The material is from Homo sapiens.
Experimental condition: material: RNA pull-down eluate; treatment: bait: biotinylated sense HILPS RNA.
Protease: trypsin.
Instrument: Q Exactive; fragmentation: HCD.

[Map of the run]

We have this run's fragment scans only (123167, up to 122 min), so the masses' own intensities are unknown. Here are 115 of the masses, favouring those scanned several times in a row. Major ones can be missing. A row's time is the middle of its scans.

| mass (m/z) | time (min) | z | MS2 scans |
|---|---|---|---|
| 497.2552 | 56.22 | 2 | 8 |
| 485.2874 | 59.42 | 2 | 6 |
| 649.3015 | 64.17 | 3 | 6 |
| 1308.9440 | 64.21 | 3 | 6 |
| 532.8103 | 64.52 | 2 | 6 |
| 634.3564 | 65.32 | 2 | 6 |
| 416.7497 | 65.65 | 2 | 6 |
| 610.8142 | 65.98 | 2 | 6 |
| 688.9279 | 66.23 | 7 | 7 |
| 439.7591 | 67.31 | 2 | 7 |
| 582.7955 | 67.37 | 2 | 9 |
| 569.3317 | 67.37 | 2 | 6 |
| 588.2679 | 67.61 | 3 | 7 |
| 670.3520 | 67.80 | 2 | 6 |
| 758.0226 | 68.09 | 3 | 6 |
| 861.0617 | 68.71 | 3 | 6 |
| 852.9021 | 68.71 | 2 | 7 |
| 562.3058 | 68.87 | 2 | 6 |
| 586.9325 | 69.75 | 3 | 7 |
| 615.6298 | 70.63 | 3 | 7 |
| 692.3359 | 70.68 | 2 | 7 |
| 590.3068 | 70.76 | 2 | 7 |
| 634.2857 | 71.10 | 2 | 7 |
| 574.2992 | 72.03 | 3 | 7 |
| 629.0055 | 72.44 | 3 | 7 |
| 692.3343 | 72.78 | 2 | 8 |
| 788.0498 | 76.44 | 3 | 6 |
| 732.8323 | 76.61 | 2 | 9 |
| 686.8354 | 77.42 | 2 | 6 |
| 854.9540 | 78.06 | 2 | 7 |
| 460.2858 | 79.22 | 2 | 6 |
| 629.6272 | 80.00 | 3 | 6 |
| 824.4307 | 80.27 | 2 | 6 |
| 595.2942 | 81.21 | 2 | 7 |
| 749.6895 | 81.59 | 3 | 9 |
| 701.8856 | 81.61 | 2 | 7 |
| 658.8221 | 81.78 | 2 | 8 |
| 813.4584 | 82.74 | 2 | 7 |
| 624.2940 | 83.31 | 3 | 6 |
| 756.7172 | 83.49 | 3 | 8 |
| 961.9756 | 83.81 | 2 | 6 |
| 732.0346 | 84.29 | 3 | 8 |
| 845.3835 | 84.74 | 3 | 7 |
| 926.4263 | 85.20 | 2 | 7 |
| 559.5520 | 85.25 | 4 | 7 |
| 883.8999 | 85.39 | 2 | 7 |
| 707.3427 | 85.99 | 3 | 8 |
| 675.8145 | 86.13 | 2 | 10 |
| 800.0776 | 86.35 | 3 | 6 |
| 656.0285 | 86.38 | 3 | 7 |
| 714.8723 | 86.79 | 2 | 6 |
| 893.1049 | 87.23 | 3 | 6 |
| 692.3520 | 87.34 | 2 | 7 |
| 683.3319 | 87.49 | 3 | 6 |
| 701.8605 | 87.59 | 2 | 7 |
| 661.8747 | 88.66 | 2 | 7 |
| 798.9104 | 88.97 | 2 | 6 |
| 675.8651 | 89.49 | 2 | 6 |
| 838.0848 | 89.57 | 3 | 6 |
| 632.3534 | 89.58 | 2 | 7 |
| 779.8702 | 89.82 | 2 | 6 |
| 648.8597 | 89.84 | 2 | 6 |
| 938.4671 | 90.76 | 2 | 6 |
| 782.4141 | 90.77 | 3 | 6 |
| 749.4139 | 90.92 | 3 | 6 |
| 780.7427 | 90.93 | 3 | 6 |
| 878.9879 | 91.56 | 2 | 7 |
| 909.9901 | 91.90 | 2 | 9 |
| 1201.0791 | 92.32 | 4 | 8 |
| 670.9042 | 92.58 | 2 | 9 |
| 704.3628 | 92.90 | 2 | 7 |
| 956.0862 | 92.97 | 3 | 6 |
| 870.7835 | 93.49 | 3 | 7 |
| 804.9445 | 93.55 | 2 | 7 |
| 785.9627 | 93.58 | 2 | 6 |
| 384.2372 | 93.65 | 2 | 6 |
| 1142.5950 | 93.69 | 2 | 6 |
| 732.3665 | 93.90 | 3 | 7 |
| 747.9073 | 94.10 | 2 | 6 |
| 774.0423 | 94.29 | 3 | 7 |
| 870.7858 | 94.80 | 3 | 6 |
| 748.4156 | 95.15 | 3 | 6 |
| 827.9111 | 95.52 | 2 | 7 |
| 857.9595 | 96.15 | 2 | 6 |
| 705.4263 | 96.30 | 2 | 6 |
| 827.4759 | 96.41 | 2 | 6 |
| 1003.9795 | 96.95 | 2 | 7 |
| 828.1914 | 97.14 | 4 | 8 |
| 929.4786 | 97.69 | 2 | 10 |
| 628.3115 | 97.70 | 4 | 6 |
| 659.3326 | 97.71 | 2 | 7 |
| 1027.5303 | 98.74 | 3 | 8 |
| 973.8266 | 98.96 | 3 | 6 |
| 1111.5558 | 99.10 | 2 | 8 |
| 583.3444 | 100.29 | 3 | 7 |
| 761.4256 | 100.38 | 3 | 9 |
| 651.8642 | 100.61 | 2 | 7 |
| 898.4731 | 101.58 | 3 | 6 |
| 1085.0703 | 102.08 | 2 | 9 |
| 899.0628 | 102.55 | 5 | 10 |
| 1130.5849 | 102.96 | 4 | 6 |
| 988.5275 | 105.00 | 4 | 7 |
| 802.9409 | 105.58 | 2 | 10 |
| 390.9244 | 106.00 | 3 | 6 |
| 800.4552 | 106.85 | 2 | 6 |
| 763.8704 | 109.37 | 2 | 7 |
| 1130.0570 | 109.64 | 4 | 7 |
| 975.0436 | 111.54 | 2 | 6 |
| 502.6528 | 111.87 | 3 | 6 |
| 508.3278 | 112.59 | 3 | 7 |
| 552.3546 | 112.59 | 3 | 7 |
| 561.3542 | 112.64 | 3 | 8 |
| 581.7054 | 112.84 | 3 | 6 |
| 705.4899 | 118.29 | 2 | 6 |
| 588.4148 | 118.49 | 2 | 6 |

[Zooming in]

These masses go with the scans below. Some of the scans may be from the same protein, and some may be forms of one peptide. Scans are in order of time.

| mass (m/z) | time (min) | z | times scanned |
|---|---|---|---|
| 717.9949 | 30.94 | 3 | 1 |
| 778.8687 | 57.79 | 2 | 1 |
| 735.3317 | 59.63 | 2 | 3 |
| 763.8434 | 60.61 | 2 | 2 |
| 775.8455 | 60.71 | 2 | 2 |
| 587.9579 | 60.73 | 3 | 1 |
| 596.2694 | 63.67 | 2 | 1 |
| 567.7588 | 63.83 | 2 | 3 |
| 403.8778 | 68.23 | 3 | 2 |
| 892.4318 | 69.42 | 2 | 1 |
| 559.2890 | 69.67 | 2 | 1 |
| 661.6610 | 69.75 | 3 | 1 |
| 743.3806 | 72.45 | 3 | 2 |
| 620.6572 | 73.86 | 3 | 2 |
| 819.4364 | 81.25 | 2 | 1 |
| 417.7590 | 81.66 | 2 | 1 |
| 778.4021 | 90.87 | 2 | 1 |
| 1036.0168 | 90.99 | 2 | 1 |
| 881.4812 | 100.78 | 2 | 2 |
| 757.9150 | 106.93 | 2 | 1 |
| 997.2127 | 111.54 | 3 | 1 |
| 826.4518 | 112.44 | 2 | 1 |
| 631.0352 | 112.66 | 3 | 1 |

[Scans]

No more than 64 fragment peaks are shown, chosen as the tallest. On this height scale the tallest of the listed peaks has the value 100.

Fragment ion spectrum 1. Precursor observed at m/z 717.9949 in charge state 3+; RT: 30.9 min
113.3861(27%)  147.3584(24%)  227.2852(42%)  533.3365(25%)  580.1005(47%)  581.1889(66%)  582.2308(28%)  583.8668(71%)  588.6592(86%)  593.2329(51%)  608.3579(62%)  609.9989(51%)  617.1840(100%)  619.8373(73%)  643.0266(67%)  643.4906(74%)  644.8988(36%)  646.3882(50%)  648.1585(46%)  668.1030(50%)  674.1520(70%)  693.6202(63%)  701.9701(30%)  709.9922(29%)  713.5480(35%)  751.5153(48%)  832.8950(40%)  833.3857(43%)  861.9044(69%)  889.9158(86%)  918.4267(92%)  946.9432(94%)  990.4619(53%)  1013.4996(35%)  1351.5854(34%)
Fragment annotation: no assignments
Proposed sequence: none found

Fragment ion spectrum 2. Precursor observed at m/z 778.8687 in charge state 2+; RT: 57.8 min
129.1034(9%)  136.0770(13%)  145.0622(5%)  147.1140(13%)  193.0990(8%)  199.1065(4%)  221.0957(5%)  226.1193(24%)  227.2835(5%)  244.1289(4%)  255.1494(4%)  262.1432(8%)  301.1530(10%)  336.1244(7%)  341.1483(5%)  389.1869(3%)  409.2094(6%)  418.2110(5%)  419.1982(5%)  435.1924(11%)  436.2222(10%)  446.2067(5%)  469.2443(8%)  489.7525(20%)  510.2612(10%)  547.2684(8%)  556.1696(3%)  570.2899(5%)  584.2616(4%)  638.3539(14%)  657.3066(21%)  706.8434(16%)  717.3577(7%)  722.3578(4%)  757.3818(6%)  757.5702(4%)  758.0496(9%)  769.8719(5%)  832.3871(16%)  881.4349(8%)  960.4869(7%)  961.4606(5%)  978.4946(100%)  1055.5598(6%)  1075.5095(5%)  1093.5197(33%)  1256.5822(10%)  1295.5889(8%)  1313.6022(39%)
Fragment annotation: y1-H2O at 129.1034 | imm(Y) at 136.0770 | b2 at 145.0622 | y1 at 147.1140 | b3-H2O at 226.1193 | b3 at 244.1289 | y2 at 262.1432 | b4 at 301.1530 | int. PNE at 341.1483 | y3 at 409.2094 | int. VGYD at 435.1924 | b5-H2O at 446.2067 | int. PNEK at 469.2443 | y8(2+) at 489.7525 | y4 at 510.2612 | y9(2+) at 547.2684 | int. PNEKT at 570.2899 | y5 at 638.3539 | y11(2+) at 657.3066 | y12(2+) at 706.8434 | int. PNEKTF at 717.3577 | parent-H2O(2+) at 769.8719 | y7 at 881.4349 | y8-H2O at 960.4869 | y8-NH3 at 961.4606 | y8 at 978.4946 | y9-H2O at 1075.5095 | y9 at 1093.5197 | y10 at 1256.5822 | b12 at 1295.5889 | y11 at 1313.6022
Proposed sequence: GSVGYDPNEKTFDK
P(correct): 0.99
Runners-up: none

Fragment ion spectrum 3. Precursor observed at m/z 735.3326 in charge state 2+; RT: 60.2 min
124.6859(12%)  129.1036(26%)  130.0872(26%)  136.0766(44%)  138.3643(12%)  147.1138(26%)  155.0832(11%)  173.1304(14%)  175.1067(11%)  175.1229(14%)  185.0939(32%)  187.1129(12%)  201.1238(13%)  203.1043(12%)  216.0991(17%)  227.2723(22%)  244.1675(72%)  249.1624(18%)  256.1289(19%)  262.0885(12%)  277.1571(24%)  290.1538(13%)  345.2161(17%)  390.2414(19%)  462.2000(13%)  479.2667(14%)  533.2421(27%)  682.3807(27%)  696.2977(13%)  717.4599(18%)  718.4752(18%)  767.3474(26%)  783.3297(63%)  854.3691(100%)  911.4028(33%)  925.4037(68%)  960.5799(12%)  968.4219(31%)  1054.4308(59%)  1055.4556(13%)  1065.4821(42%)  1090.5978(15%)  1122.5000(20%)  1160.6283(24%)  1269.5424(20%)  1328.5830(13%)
Fragment annotation: a2 at 173.1304 | b2 at 201.1238 | y4 at 462.2000 | y6 at 696.2977 | y7 at 783.3297 | y8 at 854.3691 | y9 at 925.4037 | y10 at 1054.4308 | b11 at 1065.4821 | y12 at 1269.5424
Proposed sequence: LSSQEAASSFGDDR
P(correct): 0.99
Runners-up: none

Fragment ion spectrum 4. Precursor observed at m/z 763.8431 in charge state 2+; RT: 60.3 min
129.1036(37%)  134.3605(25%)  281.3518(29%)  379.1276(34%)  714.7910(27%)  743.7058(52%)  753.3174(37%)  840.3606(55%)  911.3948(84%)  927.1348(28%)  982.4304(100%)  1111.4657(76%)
Fragment annotation: y6 at 753.3174 | y7 at 840.3606 | y8 at 911.3948 | y9 at 982.4304 | y10 at 1111.4657
Proposed sequence: LSSQEAASSFGDD(+57.02)R
P(correct): 0.20
Runners-up: LSSQEAASSFGD(+57.02)DR 0.20; another sequence or form 0.60

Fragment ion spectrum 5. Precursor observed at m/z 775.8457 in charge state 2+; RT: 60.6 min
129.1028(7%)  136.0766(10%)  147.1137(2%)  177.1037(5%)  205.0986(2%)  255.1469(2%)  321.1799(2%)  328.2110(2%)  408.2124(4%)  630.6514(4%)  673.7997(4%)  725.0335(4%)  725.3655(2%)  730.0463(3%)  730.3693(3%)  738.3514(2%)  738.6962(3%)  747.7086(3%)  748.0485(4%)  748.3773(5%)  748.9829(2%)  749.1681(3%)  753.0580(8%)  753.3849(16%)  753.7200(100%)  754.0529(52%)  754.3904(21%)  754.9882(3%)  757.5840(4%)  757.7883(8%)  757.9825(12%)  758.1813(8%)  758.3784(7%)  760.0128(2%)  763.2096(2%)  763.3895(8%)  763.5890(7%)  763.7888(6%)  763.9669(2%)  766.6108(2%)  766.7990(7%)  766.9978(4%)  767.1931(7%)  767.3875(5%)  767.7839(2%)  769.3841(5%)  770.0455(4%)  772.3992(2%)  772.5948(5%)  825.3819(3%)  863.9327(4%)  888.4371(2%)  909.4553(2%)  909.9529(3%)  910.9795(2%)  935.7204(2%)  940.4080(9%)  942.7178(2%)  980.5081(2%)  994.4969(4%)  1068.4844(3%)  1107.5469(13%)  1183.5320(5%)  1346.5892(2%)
Fragment annotation: y1-H2O at 129.1028 | imm(Y) at 136.0766 | y1 at 147.1137 | a2 at 177.1037 | b2 at 205.0986 | y3 at 321.1799 | y4 at 408.2124 | y12(2+) at 673.7997 | y7 at 738.3514 | y8 at 825.3819 | y9 at 940.4080 | y11 at 1183.5320 | y12 at 1346.5892
Proposed sequence: GFYDKDSSGWSSSK
P(correct): 0.90
Runners-up: none

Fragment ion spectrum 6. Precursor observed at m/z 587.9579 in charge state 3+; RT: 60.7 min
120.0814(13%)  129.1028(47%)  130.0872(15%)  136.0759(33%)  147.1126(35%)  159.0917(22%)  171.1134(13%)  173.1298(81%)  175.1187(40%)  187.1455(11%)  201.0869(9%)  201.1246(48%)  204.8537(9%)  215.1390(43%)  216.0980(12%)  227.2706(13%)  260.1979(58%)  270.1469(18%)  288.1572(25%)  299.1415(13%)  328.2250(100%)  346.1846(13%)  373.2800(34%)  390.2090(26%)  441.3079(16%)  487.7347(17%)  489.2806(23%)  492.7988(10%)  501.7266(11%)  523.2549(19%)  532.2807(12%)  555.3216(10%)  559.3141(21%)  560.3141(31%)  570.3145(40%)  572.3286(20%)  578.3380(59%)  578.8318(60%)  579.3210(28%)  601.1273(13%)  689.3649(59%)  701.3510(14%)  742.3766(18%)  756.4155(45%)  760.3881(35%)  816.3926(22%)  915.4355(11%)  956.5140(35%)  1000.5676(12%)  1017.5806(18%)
Fragment annotation: imm(W) at 159.0917 | y1 at 175.1187 | int. GAS at 216.0980 | y4 at 390.2090 | y5 at 489.2806 | b8(2+) at 501.7266 | y6 at 560.3141 | y7 at 689.3649 | b6 at 701.3510 | y8-H2O at 742.3766 | y8 at 760.3881 | b7 at 816.3926
Proposed sequence: TREEGKDWAEAVGASR
P(correct): 0.99
Runners-up: none

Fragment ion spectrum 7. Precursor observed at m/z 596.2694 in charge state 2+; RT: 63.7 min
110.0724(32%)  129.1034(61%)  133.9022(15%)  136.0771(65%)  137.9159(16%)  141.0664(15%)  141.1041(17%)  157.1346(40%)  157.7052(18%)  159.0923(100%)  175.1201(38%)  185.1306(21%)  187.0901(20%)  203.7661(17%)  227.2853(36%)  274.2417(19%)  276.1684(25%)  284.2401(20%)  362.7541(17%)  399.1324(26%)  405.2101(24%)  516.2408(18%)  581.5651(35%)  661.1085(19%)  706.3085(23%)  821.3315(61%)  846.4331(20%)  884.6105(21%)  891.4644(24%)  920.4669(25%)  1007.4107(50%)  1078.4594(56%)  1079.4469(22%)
Fragment annotation: a2 at 157.1346 | imm(W) at 159.0923 | y1 at 175.1201 | b2 at 185.1306 | y2 at 276.1684 | y3 at 405.2101 | y4-H2O at 516.2408 | y5 at 706.3085 | y6 at 821.3315 | y7 at 1007.4107 | y8 at 1078.4594
Proposed sequence: IAWDD(+57.02)EETR
P(correct): 0.40
Runners-up: IAWDDE(+57.02)ETR 0.30; another sequence or form 0.30

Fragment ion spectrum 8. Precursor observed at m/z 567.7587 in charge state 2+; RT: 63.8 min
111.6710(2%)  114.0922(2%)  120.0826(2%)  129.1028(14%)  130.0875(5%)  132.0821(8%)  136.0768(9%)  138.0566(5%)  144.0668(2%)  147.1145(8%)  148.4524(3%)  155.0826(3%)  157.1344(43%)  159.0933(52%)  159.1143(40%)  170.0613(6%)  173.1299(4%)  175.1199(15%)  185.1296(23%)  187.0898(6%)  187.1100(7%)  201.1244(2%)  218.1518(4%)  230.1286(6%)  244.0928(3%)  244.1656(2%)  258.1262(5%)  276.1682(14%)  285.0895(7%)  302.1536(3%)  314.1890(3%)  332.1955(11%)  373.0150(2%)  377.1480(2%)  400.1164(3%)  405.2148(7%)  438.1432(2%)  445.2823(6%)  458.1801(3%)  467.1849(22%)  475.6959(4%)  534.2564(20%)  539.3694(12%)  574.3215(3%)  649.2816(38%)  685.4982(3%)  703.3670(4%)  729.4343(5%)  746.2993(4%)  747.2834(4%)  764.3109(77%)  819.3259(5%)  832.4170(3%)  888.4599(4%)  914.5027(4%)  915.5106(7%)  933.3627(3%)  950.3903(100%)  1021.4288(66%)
Fragment annotation: a2 at 157.1344 | imm(W) at 159.0933 | y1 at 175.1199 | b2 at 185.1296 | int. AW-CO at 230.1286 | int. AW at 258.1262 | y2 at 276.1682 | y3 at 405.2148 | y7-NH3(2+) at 467.1849 | y7(2+) at 475.6959 | y4 at 534.2564 | y5 at 649.2816 | y6-H2O at 746.2993 | y6-NH3 at 747.2834 | y6 at 764.3109 | y7-NH3 at 933.3627 | y7 at 950.3903 | y8 at 1021.4288
Proposed sequence: IAWDDEETR
P(correct): 0.99
Runners-up: none

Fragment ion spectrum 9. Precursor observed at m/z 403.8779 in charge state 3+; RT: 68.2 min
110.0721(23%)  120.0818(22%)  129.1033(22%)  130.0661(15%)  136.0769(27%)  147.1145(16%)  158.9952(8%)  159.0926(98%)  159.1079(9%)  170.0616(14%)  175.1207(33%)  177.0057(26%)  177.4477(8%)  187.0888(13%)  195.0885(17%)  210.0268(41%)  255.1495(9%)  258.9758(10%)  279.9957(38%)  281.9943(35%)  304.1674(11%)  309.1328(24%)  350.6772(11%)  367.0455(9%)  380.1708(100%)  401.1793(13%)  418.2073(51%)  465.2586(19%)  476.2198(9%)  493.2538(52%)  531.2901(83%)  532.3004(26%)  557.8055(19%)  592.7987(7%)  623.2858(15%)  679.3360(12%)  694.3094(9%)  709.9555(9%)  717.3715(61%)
Fragment annotation: imm(H) at 110.0721 | imm(W) at 159.0926 | y1 at 175.1207 | b2 at 195.0885 | y2 at 304.1674 | b3 at 309.1328 | y5-NH3(2+) at 350.6772 | b4 at 380.1708 | y3-NH3 at 401.1793 | y3 at 418.2073 | a5 at 465.2586 | b5 at 493.2538 | y4 at 531.2901 | b6 at 679.3360 | y5 at 717.3715
Proposed sequence: HGNALWLNER
P(correct): 0.99
Runners-up: none

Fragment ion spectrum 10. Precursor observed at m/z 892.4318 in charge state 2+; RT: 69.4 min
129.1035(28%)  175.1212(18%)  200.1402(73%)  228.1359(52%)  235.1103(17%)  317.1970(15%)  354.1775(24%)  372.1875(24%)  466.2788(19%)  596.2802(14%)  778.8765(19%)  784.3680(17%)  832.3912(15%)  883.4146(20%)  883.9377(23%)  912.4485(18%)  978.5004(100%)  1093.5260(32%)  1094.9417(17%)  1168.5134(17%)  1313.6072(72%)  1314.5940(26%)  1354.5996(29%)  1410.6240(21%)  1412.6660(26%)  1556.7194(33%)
Compared with scan 2, this peptide measures about 227.13 Da heavier. The peaks in common include that scan's y8, y9 and y11. Moved by the same mass: scan 2's b2 to 372.1875 (b4 here).
Fragment annotation: y1-H2O at 129.1035 | a2 at 200.1402 | b2 at 228.1359 | b4-H2O at 354.1775 | b4 at 372.1875 | y14(2+) at 778.8765 | parent-H2O(2+) at 883.4146 | parent-NH3(2+) at 883.9377 | y8 at 978.5004 | y9 at 1093.5260 | y11 at 1313.6072 | y12 at 1412.6660 | y14 at 1556.7194
Proposed sequence: NLGSVGYDPNEKTFDK
P(correct): 0.90
Runners-up: none

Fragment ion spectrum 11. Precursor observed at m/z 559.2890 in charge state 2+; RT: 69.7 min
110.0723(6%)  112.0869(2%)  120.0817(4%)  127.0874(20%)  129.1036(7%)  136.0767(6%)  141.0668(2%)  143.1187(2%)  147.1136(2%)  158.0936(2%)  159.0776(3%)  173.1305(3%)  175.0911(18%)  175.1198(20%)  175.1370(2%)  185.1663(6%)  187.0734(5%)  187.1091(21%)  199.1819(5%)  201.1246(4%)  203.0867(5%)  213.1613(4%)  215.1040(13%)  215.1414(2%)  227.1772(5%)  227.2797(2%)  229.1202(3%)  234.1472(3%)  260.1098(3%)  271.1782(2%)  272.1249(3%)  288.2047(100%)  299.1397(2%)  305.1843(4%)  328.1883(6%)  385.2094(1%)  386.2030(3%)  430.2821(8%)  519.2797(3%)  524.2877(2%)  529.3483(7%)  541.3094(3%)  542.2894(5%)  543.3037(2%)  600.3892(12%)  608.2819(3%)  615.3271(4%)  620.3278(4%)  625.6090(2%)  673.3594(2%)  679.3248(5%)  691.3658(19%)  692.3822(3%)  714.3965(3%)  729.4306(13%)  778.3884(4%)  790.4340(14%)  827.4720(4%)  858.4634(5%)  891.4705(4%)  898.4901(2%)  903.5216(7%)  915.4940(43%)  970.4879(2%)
Fragment annotation: imm(R-NH3) at 112.0869 | y1-NH3 at 158.0936 | a2 at 175.0911 | y1 at 175.1198 | b2 at 203.0867 | b3 at 260.1098 | y4 at 430.2821 | y5 at 529.3483 | y6 at 600.3892 | y7 at 729.4306 | y8 at 858.4634 | y9 at 915.4940
Proposed sequence: AMGEQ(+0.98)AVALAR
P(correct): 0.98
Runners-up: none

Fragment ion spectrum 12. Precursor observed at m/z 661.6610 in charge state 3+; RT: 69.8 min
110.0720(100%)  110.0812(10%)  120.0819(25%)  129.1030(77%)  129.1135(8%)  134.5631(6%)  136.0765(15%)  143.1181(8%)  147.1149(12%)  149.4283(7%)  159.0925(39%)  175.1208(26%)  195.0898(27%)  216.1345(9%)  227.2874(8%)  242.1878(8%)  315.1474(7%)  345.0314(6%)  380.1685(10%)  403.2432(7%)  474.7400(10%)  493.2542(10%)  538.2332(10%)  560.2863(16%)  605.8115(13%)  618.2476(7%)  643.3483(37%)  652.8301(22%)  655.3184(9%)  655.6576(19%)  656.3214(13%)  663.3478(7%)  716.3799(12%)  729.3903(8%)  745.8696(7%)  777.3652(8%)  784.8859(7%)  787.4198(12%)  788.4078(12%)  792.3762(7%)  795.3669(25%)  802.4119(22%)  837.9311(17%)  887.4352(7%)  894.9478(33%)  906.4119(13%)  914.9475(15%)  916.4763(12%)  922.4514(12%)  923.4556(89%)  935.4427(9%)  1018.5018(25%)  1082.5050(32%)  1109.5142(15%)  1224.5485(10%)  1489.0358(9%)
Against scan 9, this peptide measures about 773.35 Da heavier. The peaks in common include scan 9's b2, b4, b5 and y1.
Fragment annotation: imm(H) at 110.0720 | imm(R) at 129.1135 | imm(W) at 159.0925 | y1 at 175.1208 | b2 at 195.0898 | b4 at 380.1685 | y7(2+) at 474.7400 | b5 at 493.2542 | y10(2+) at 652.8301 | parent-H2O(3+) at 655.6576 | y11(2+) at 745.8696 | y6 at 792.3762 | y12(2+) at 802.4119 | y13(2+) at 837.9311 | y14(2+) at 894.9478 | y15-NH3(2+) at 914.9475 | y15(2+) at 923.4556
Proposed sequence: HGNALWLNEREC(+57.02)SIQR
P(correct): 0.99
Runners-up: none

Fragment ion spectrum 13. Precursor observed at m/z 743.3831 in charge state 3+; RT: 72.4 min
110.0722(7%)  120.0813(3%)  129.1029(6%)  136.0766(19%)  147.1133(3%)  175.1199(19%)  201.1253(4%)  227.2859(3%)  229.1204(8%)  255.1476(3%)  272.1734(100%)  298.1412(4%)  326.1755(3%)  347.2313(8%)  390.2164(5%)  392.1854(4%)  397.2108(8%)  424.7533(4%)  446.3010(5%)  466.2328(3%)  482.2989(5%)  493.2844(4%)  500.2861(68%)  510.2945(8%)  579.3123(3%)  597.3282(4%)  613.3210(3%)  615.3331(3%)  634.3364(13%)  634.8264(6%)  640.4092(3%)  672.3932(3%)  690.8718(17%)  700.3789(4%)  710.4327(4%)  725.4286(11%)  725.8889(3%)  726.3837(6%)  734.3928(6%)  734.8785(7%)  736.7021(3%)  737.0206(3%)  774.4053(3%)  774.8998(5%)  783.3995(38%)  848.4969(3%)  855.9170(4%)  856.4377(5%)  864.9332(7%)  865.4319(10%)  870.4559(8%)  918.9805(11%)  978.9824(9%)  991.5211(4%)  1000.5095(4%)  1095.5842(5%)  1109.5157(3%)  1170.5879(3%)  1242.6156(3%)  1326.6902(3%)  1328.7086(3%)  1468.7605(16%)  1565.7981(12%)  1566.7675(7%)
Fragment annotation: imm(H) at 110.0722 | imm(F) at 120.0813 | imm(Y) at 136.0766 | y1 at 175.1199 | a2 at 201.1253 | b2 at 229.1204 | y2-NH3 at 255.1476 | y2 at 272.1734 | b3 at 392.1854 | y10(2+) at 615.3331 | y6-NH3 at 774.4053 | y14(2+) at 870.4559 | y15(2+) at 918.9805 | b16(2+) at 978.9824 | y16-H2O(2+) at 991.5211 | y16(2+) at 1000.5095 | b9-H2O at 1109.5157
Proposed sequence: IDYPPEFHQRPGYLKDPR
P(correct): 0.85
Runners-up: another sequence or form 0.15

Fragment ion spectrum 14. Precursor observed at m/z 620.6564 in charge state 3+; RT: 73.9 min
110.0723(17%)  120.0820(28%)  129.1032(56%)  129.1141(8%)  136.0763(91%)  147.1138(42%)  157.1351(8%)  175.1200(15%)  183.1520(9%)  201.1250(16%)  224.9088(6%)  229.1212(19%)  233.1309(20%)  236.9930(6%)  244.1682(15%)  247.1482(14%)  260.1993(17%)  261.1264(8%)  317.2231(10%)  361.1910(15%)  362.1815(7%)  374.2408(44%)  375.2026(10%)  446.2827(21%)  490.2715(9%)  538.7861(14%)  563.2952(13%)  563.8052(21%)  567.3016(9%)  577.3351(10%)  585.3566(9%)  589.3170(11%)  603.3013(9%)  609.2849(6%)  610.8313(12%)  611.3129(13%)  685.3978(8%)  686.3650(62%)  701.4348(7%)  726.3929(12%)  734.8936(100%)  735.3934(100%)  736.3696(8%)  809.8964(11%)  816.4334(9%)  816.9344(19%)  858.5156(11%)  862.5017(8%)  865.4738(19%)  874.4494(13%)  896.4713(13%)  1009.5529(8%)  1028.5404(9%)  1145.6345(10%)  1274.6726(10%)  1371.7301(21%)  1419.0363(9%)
Against scan 13, the neutral mass is about 368.18 Da lighter. The peaks in common include scan 13's b2. Shifted by that mass, divided by the ion's charge: scan 13's y14(2+) to 686.3650 (y11(2+) here), y15(2+) to 734.8936 (y12(2+) here), y16(2+) to 816.4334 (y13(2+) here).
Fragment annotation: imm(H) at 110.0723 | imm(F) at 120.0820 | y1-H2O at 129.1032 | imm(R) at 129.1141 | imm(Y) at 136.0763 | y1 at 147.1138 | a2 at 201.1250 | b2 at 229.1212 | int. YP-CO at 233.1309 | y2 at 260.1993 | int. YP at 261.1264 | y5 at 577.3351 | y11(2+) at 686.3650 | y12(2+) at 734.8936 | y12(2+) 13C at 735.3934 | y13(2+) at 816.4334 | y9 at 1145.6345 | y10 at 1274.6726 | y11 at 1371.7301
Proposed sequence: IDYPPEFHQRPGYLK
P(correct): 0.99
Runners-up: none

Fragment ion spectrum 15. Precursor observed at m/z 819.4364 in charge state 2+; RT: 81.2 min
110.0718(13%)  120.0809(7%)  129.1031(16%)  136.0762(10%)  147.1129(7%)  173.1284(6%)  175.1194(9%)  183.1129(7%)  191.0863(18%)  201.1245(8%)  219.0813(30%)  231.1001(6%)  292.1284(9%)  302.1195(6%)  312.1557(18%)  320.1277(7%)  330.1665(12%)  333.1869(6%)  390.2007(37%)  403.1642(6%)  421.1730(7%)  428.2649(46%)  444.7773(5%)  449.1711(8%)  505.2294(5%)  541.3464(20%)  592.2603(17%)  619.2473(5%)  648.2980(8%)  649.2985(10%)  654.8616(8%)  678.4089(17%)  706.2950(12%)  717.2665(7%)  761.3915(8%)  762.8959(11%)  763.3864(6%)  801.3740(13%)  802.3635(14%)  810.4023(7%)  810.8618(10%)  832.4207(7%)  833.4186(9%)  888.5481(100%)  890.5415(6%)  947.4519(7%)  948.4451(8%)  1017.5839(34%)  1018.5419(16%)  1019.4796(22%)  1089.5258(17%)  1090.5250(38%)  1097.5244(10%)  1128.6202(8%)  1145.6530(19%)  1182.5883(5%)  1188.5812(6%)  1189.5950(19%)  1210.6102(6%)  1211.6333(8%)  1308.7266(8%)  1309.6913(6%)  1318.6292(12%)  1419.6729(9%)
Fragment annotation: imm(H) at 110.0718 | imm(Y) at 136.0762 | a2 at 173.1284 | y1 at 175.1194 | b2-H2O at 183.1129 | b2 at 201.1245 | int. YQ at 292.1284 | b3-H2O at 312.1557 | b3 at 330.1665 | int. Q(+0.98)YQ at 421.1730 | y4 at 428.2649 | y8(2+) at 444.7773 | y5 at 541.3464 | y11(2+) at 654.8616 | y6 at 678.4089 | y13(2+) at 762.8959 | y8 at 888.5481 | y9 at 1017.5839 | b9 at 1097.5244 | y10-NH3 at 1128.6202 | y10 at 1145.6530 | b10 at 1210.6102 | y11 at 1308.7266
Proposed sequence: LSQ(+0.98)YQEPLHLPGVR
P(correct): 0.99
Runners-up: none

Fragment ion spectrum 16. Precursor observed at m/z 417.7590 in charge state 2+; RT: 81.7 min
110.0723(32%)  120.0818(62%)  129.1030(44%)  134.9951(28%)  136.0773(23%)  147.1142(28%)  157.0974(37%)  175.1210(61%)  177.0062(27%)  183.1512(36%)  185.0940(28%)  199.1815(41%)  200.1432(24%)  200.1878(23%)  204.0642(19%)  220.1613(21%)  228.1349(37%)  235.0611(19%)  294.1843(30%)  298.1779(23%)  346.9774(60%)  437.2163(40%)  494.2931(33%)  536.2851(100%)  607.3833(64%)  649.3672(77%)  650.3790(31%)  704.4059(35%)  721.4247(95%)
Fragment annotation: imm(F) at 120.0818 | y1-H2O at 129.1030 | y1 at 147.1142 | a2 at 200.1432 | b2 at 228.1349 | y2 at 294.1843 | y4 at 494.2931 | y5 at 607.3833 | y6-NH3 at 704.4059 | y6 at 721.4247
Proposed sequence: INLTVFK
P(correct): 0.90
Runners-up: none

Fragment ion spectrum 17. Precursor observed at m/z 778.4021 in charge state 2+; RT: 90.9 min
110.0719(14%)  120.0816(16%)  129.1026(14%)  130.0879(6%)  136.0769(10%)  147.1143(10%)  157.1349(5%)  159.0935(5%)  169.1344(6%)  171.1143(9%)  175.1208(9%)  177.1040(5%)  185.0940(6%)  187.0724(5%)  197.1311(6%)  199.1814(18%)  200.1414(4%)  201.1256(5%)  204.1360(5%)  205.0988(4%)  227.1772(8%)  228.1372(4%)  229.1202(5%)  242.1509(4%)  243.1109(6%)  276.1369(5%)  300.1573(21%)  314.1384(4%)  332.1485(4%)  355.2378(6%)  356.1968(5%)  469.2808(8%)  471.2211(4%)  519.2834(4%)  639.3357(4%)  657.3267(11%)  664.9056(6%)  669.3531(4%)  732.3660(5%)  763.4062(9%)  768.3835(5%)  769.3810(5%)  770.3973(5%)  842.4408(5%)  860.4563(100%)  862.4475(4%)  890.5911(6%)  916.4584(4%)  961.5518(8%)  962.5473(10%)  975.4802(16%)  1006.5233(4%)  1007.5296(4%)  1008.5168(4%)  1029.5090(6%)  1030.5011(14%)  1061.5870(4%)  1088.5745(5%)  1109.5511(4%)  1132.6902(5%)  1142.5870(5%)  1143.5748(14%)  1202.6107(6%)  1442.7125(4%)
Fragment annotation: y1-H2O at 129.1026 | y1-NH3 at 130.0879 | y1 at 147.1143 | b2 at 171.1143 | b3 at 300.1573 | y4 at 469.2808 | y13 at 1442.7125
Proposed sequence: LGESLEETDLQPPK
P(correct): 0.55
Runners-up: another sequence or form 0.45

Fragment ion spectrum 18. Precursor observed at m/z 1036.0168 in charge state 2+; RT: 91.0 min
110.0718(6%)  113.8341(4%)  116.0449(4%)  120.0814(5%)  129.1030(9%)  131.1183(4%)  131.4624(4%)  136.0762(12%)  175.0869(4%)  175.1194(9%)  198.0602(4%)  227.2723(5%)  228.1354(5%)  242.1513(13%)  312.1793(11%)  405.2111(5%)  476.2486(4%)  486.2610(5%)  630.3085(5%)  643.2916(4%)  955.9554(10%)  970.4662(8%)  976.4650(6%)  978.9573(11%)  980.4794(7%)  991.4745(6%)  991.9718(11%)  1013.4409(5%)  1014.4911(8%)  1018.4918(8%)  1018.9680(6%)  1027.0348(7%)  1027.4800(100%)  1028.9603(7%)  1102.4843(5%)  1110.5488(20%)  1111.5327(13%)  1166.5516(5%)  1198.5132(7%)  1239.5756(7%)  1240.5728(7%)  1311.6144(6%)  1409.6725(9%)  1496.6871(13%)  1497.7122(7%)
Fragment annotation: imm(H) at 110.0718 | imm(Y) at 136.0762 | y1 at 175.1194 | b2 at 242.1513 | y2 at 312.1793 | b3 at 405.2111 | b4 at 476.2486 | y5 at 643.2916 | y17-H2O(2+) at 970.4662 | y9 at 1110.5488 | y10 at 1239.5756 | y10 13C at 1240.5728 | y12 at 1409.6725 | y13 at 1496.6871
Proposed sequence: LQYAVSGLEPLAWSEDHR
P(correct): 0.99
Runners-up: none

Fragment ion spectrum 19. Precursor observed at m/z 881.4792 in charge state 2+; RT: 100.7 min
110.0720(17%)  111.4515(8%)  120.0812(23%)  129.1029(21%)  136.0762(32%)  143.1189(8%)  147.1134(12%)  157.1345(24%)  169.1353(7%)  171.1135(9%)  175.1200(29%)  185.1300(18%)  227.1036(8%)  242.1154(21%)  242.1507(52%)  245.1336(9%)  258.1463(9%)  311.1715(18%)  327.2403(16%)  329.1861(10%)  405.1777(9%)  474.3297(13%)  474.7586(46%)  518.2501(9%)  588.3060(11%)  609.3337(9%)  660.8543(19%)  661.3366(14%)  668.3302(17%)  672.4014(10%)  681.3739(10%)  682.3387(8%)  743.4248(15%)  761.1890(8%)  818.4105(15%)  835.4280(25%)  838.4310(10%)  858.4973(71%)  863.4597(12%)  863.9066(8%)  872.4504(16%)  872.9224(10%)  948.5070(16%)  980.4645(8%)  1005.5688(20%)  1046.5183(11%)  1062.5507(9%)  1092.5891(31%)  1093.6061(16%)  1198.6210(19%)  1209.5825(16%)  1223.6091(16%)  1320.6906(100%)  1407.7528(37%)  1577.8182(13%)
Fragment annotation: imm(F) at 120.0812 | y1-H2O at 129.1029 | y1 at 147.1134 | a2 at 157.1345 | b2 at 185.1300 | b3 at 242.1507 | int. GLS at 258.1463 | y4 at 474.3297 | y12(2+) at 660.8543 | y7-H2O at 743.4248 | y8 at 858.4973 | y9 at 1005.5688 | y10 at 1092.5891 | y12 at 1320.6906 | y15 at 1577.8182
Proposed sequence: AIGLSPMSFPTADLTLK
P(correct): 0.95
Runners-up: none

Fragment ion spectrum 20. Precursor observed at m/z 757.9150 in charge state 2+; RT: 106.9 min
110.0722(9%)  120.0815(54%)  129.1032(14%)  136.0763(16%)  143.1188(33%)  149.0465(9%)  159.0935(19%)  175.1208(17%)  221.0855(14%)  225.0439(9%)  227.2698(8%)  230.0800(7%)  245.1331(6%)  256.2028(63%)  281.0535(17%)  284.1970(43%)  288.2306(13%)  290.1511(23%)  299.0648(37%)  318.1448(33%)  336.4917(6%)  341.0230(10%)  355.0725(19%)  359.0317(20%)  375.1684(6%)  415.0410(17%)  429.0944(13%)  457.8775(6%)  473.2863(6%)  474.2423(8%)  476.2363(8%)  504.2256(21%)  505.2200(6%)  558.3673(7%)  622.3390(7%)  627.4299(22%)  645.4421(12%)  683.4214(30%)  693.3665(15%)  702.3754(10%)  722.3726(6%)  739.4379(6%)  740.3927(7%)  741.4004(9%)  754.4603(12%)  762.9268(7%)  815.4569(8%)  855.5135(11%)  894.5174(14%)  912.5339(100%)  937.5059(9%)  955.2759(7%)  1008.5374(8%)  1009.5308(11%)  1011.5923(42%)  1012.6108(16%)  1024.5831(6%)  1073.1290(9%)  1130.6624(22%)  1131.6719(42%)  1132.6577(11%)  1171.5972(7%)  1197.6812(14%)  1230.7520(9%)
Fragment annotation: imm(F) at 120.0815 | imm(W) at 159.0935 | y1 at 175.1208 | int. LVA at 284.1970 | a3 at 290.1511 | b3 at 318.1448 | y5 at 473.2863 | b4 at 504.2256 | y7 at 683.4214 | y8 at 754.4603 | y9 at 855.5135 | y10-H2O at 894.5174 | y10 at 912.5339 | y11 at 1011.5923 | y12 at 1197.6812
Proposed sequence: (+42.01)-AGFWVGTAPLVAAGR
P(correct): 0.99
Runners-up: none

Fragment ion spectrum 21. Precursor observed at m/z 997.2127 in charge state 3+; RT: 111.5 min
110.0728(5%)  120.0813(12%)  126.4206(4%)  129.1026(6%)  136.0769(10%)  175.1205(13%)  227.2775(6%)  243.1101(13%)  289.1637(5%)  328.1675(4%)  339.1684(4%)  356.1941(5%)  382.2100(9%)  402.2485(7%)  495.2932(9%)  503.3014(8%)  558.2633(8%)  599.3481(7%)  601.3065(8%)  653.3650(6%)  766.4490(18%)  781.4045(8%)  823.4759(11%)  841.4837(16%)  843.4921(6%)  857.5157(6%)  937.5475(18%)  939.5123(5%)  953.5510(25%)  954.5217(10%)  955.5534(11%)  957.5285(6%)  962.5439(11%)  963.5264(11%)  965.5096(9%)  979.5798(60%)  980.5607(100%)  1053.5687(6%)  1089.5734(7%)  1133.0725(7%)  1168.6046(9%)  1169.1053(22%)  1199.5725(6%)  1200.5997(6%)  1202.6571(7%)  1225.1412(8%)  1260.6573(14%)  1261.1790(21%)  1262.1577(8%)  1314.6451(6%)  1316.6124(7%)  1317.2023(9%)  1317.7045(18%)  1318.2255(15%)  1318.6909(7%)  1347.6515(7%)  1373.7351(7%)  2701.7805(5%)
Fragment annotation: imm(H) at 110.0728 | imm(F) at 120.0813 | y1 at 175.1205 | b2 at 243.1101 | b3-NH3 at 339.1684 | b3 at 356.1941 | y18(2+) at 1089.5734 | y19(2+) at 1133.0725 | y20(2+) at 1168.6046 | y20(2+) 13C at 1169.1053 | y21(2+) at 1225.1412 | y22(2+) at 1260.6573 | y23(2+) at 1317.2023 | y23(2+) 13C at 1317.7045 | y24(2+) at 1373.7351
Proposed sequence: NQLLAIASSLFVAFQLRAQHFQENSR selected as M+1
P(correct): 0.90
Runners-up: none

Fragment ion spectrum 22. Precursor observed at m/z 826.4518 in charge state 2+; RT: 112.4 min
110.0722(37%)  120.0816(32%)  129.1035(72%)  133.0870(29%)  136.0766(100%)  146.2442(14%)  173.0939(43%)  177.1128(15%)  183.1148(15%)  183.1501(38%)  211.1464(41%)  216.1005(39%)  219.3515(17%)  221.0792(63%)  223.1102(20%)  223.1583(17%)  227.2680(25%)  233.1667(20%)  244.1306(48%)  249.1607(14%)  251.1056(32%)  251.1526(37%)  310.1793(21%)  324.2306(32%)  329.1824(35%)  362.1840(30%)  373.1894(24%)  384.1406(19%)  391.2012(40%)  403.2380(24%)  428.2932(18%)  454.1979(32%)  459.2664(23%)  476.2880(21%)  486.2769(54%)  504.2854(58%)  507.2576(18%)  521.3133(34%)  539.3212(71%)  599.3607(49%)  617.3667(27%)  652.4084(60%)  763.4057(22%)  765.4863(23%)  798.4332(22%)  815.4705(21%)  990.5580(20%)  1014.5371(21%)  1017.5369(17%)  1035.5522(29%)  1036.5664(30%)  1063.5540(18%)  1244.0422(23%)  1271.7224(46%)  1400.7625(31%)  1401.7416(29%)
Fragment annotation: imm(F) at 120.0816 | imm(Y) at 136.0766 | b2 at 173.0939 | y2 at 221.0792 | b3 at 244.1306 | int. LLP at 324.2306 | int. LSQ at 329.1824 | b4-H2O at 373.1894 | y3 at 384.1406 | b4 at 391.2012 | int. AAFL at 403.2380 | a5 at 476.2880 | b5-H2O at 486.2769 | b5 at 504.2854 | int. PILSQ at 539.3212 | b6-H2O at 599.3607 | b6 at 617.3667 | int. PILSQI at 652.4084 | y9-H2O at 1017.5369 | y9 at 1035.5522
Proposed sequence: TAAFLLPILSQIYSD
P(correct): 0.99
Runners-up: none

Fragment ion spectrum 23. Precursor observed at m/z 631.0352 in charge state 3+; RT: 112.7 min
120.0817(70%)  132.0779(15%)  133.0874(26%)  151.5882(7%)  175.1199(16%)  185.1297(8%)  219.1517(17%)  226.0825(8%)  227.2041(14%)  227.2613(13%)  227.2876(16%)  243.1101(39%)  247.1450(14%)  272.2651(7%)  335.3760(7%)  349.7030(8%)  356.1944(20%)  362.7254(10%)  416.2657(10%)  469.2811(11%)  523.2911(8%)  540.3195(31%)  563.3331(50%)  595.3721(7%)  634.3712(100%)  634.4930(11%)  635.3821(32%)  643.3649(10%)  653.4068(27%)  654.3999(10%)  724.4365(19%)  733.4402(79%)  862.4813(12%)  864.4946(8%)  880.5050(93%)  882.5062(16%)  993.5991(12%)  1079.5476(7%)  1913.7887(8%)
Fragment annotation: imm(F) at 120.0817 | y1 at 175.1199 | int. LA at 185.1297 | int. FV-CO at 219.1517 | b2-NH3 at 226.0825 | b2 at 243.1101 | int. FV at 247.1450 | b3 at 356.1944 | y3 at 416.2657 | b4 at 469.2811 | b5-NH3 at 523.2911 | b5 at 540.3195 | y4 at 563.3331 | y5 at 634.3712 | b6-H2O at 635.3821 | b6 at 653.4068 | b7 at 724.4365 | y6 at 733.4402 | y7 at 880.5050 | y8 at 993.5991
Proposed sequence: NQLLAIASSLFVAFQLR
P(correct): 0.99
Runners-up: none

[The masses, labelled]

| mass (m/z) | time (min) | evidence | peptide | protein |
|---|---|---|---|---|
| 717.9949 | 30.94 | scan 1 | unlabelled | - |
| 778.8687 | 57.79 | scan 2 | GSVGYDPNEKTFDK | PCCA |
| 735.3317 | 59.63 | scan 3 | LSSQEAASSFGDDR | PCCA |
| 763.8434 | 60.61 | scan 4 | LSSQEAASSFGDD(+57.02)R (only a guess) | PCCA, if the peptide is right |
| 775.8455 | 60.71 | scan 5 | GFYDKDSSGWSSSK | DDX3X |
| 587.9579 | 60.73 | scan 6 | TREEGKDWAEAVGASR | PRRC2B |
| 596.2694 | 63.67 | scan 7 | IAWDD(+57.02)EETR (only a guess) | PCCA, if the peptide is right |
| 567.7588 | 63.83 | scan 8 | IAWDDEETR | PCCA |
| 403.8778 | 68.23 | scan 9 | HGNALWLNER | PCCA |
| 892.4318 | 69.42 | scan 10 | NLGSVGYDPNEKTFDK | PCCA |
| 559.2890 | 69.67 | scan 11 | AMGEQ(+0.98)AVALAR | PCCA |
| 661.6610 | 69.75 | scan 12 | HGNALWLNEREC(+57.02)SIQR | PCCA |
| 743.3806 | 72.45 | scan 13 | IDYPPEFHQRPGYLKDPR | YTHDC1 |
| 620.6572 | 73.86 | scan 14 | IDYPPEFHQRPGYLK | YTHDC1 |
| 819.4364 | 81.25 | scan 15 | LSQ(+0.98)YQEPLHLPGVR | PCCA |
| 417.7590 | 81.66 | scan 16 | INLTVFK | ZC3H7A |
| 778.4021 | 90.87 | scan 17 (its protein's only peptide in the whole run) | LGESLEETDLQPPK (uncertain) | SAMD15, if the peptide is right (rests on one peptide) |
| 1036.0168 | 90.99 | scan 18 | LQYAVSGLEPLAWSEDHR | GTF3C4 |
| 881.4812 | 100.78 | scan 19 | AIGLSPMSFPTADLTLK | PRRC2B |
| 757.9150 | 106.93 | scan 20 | (+42.01)-AGFWVGTAPLVAAGR | PCCA |
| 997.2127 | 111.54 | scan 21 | NQLLAIASSLFVAFQLRAQHFQENSR selected as M+1 | PCCA |
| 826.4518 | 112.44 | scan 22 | TAAFLLPILSQIYSD | DDX3X |
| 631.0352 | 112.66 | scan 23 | NQLLAIASSLFVAFQLR | PCCA |

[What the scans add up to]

- Scans 2, 3, 8, 9, 10, 11, 12, 15, 20, 21 and 23: 11 peptides of Propionyl-CoA carboxylase alpha chain, mitochondrial (PCCA, P05165). These scans cover residues 2-16, 50-65, 231-239, 244-257, 279-294, 315-325, 417-430 and 523-548 of its 728 residues. Scans 4 and 7 may belong here too.
- Scans 5 and 22: 2 peptides of ATP-dependent RNA helicase DDX3X (DDX3X, O00571). These scans cover residues 51-64 and 231-245 of its 662 residues.
- Scans 6 and 19: 2 peptides of Protein PRRC2B (PRRC2B, Q5JSZ5). These scans cover residues 428-443 and 1839-1855 of its 2229 residues.
- Scans 13 and 14: 2 peptides of YTH domain-containing protein 1 (YTHDC1, Q96MU7). These scans cover residues 551-568 of its 727 residues.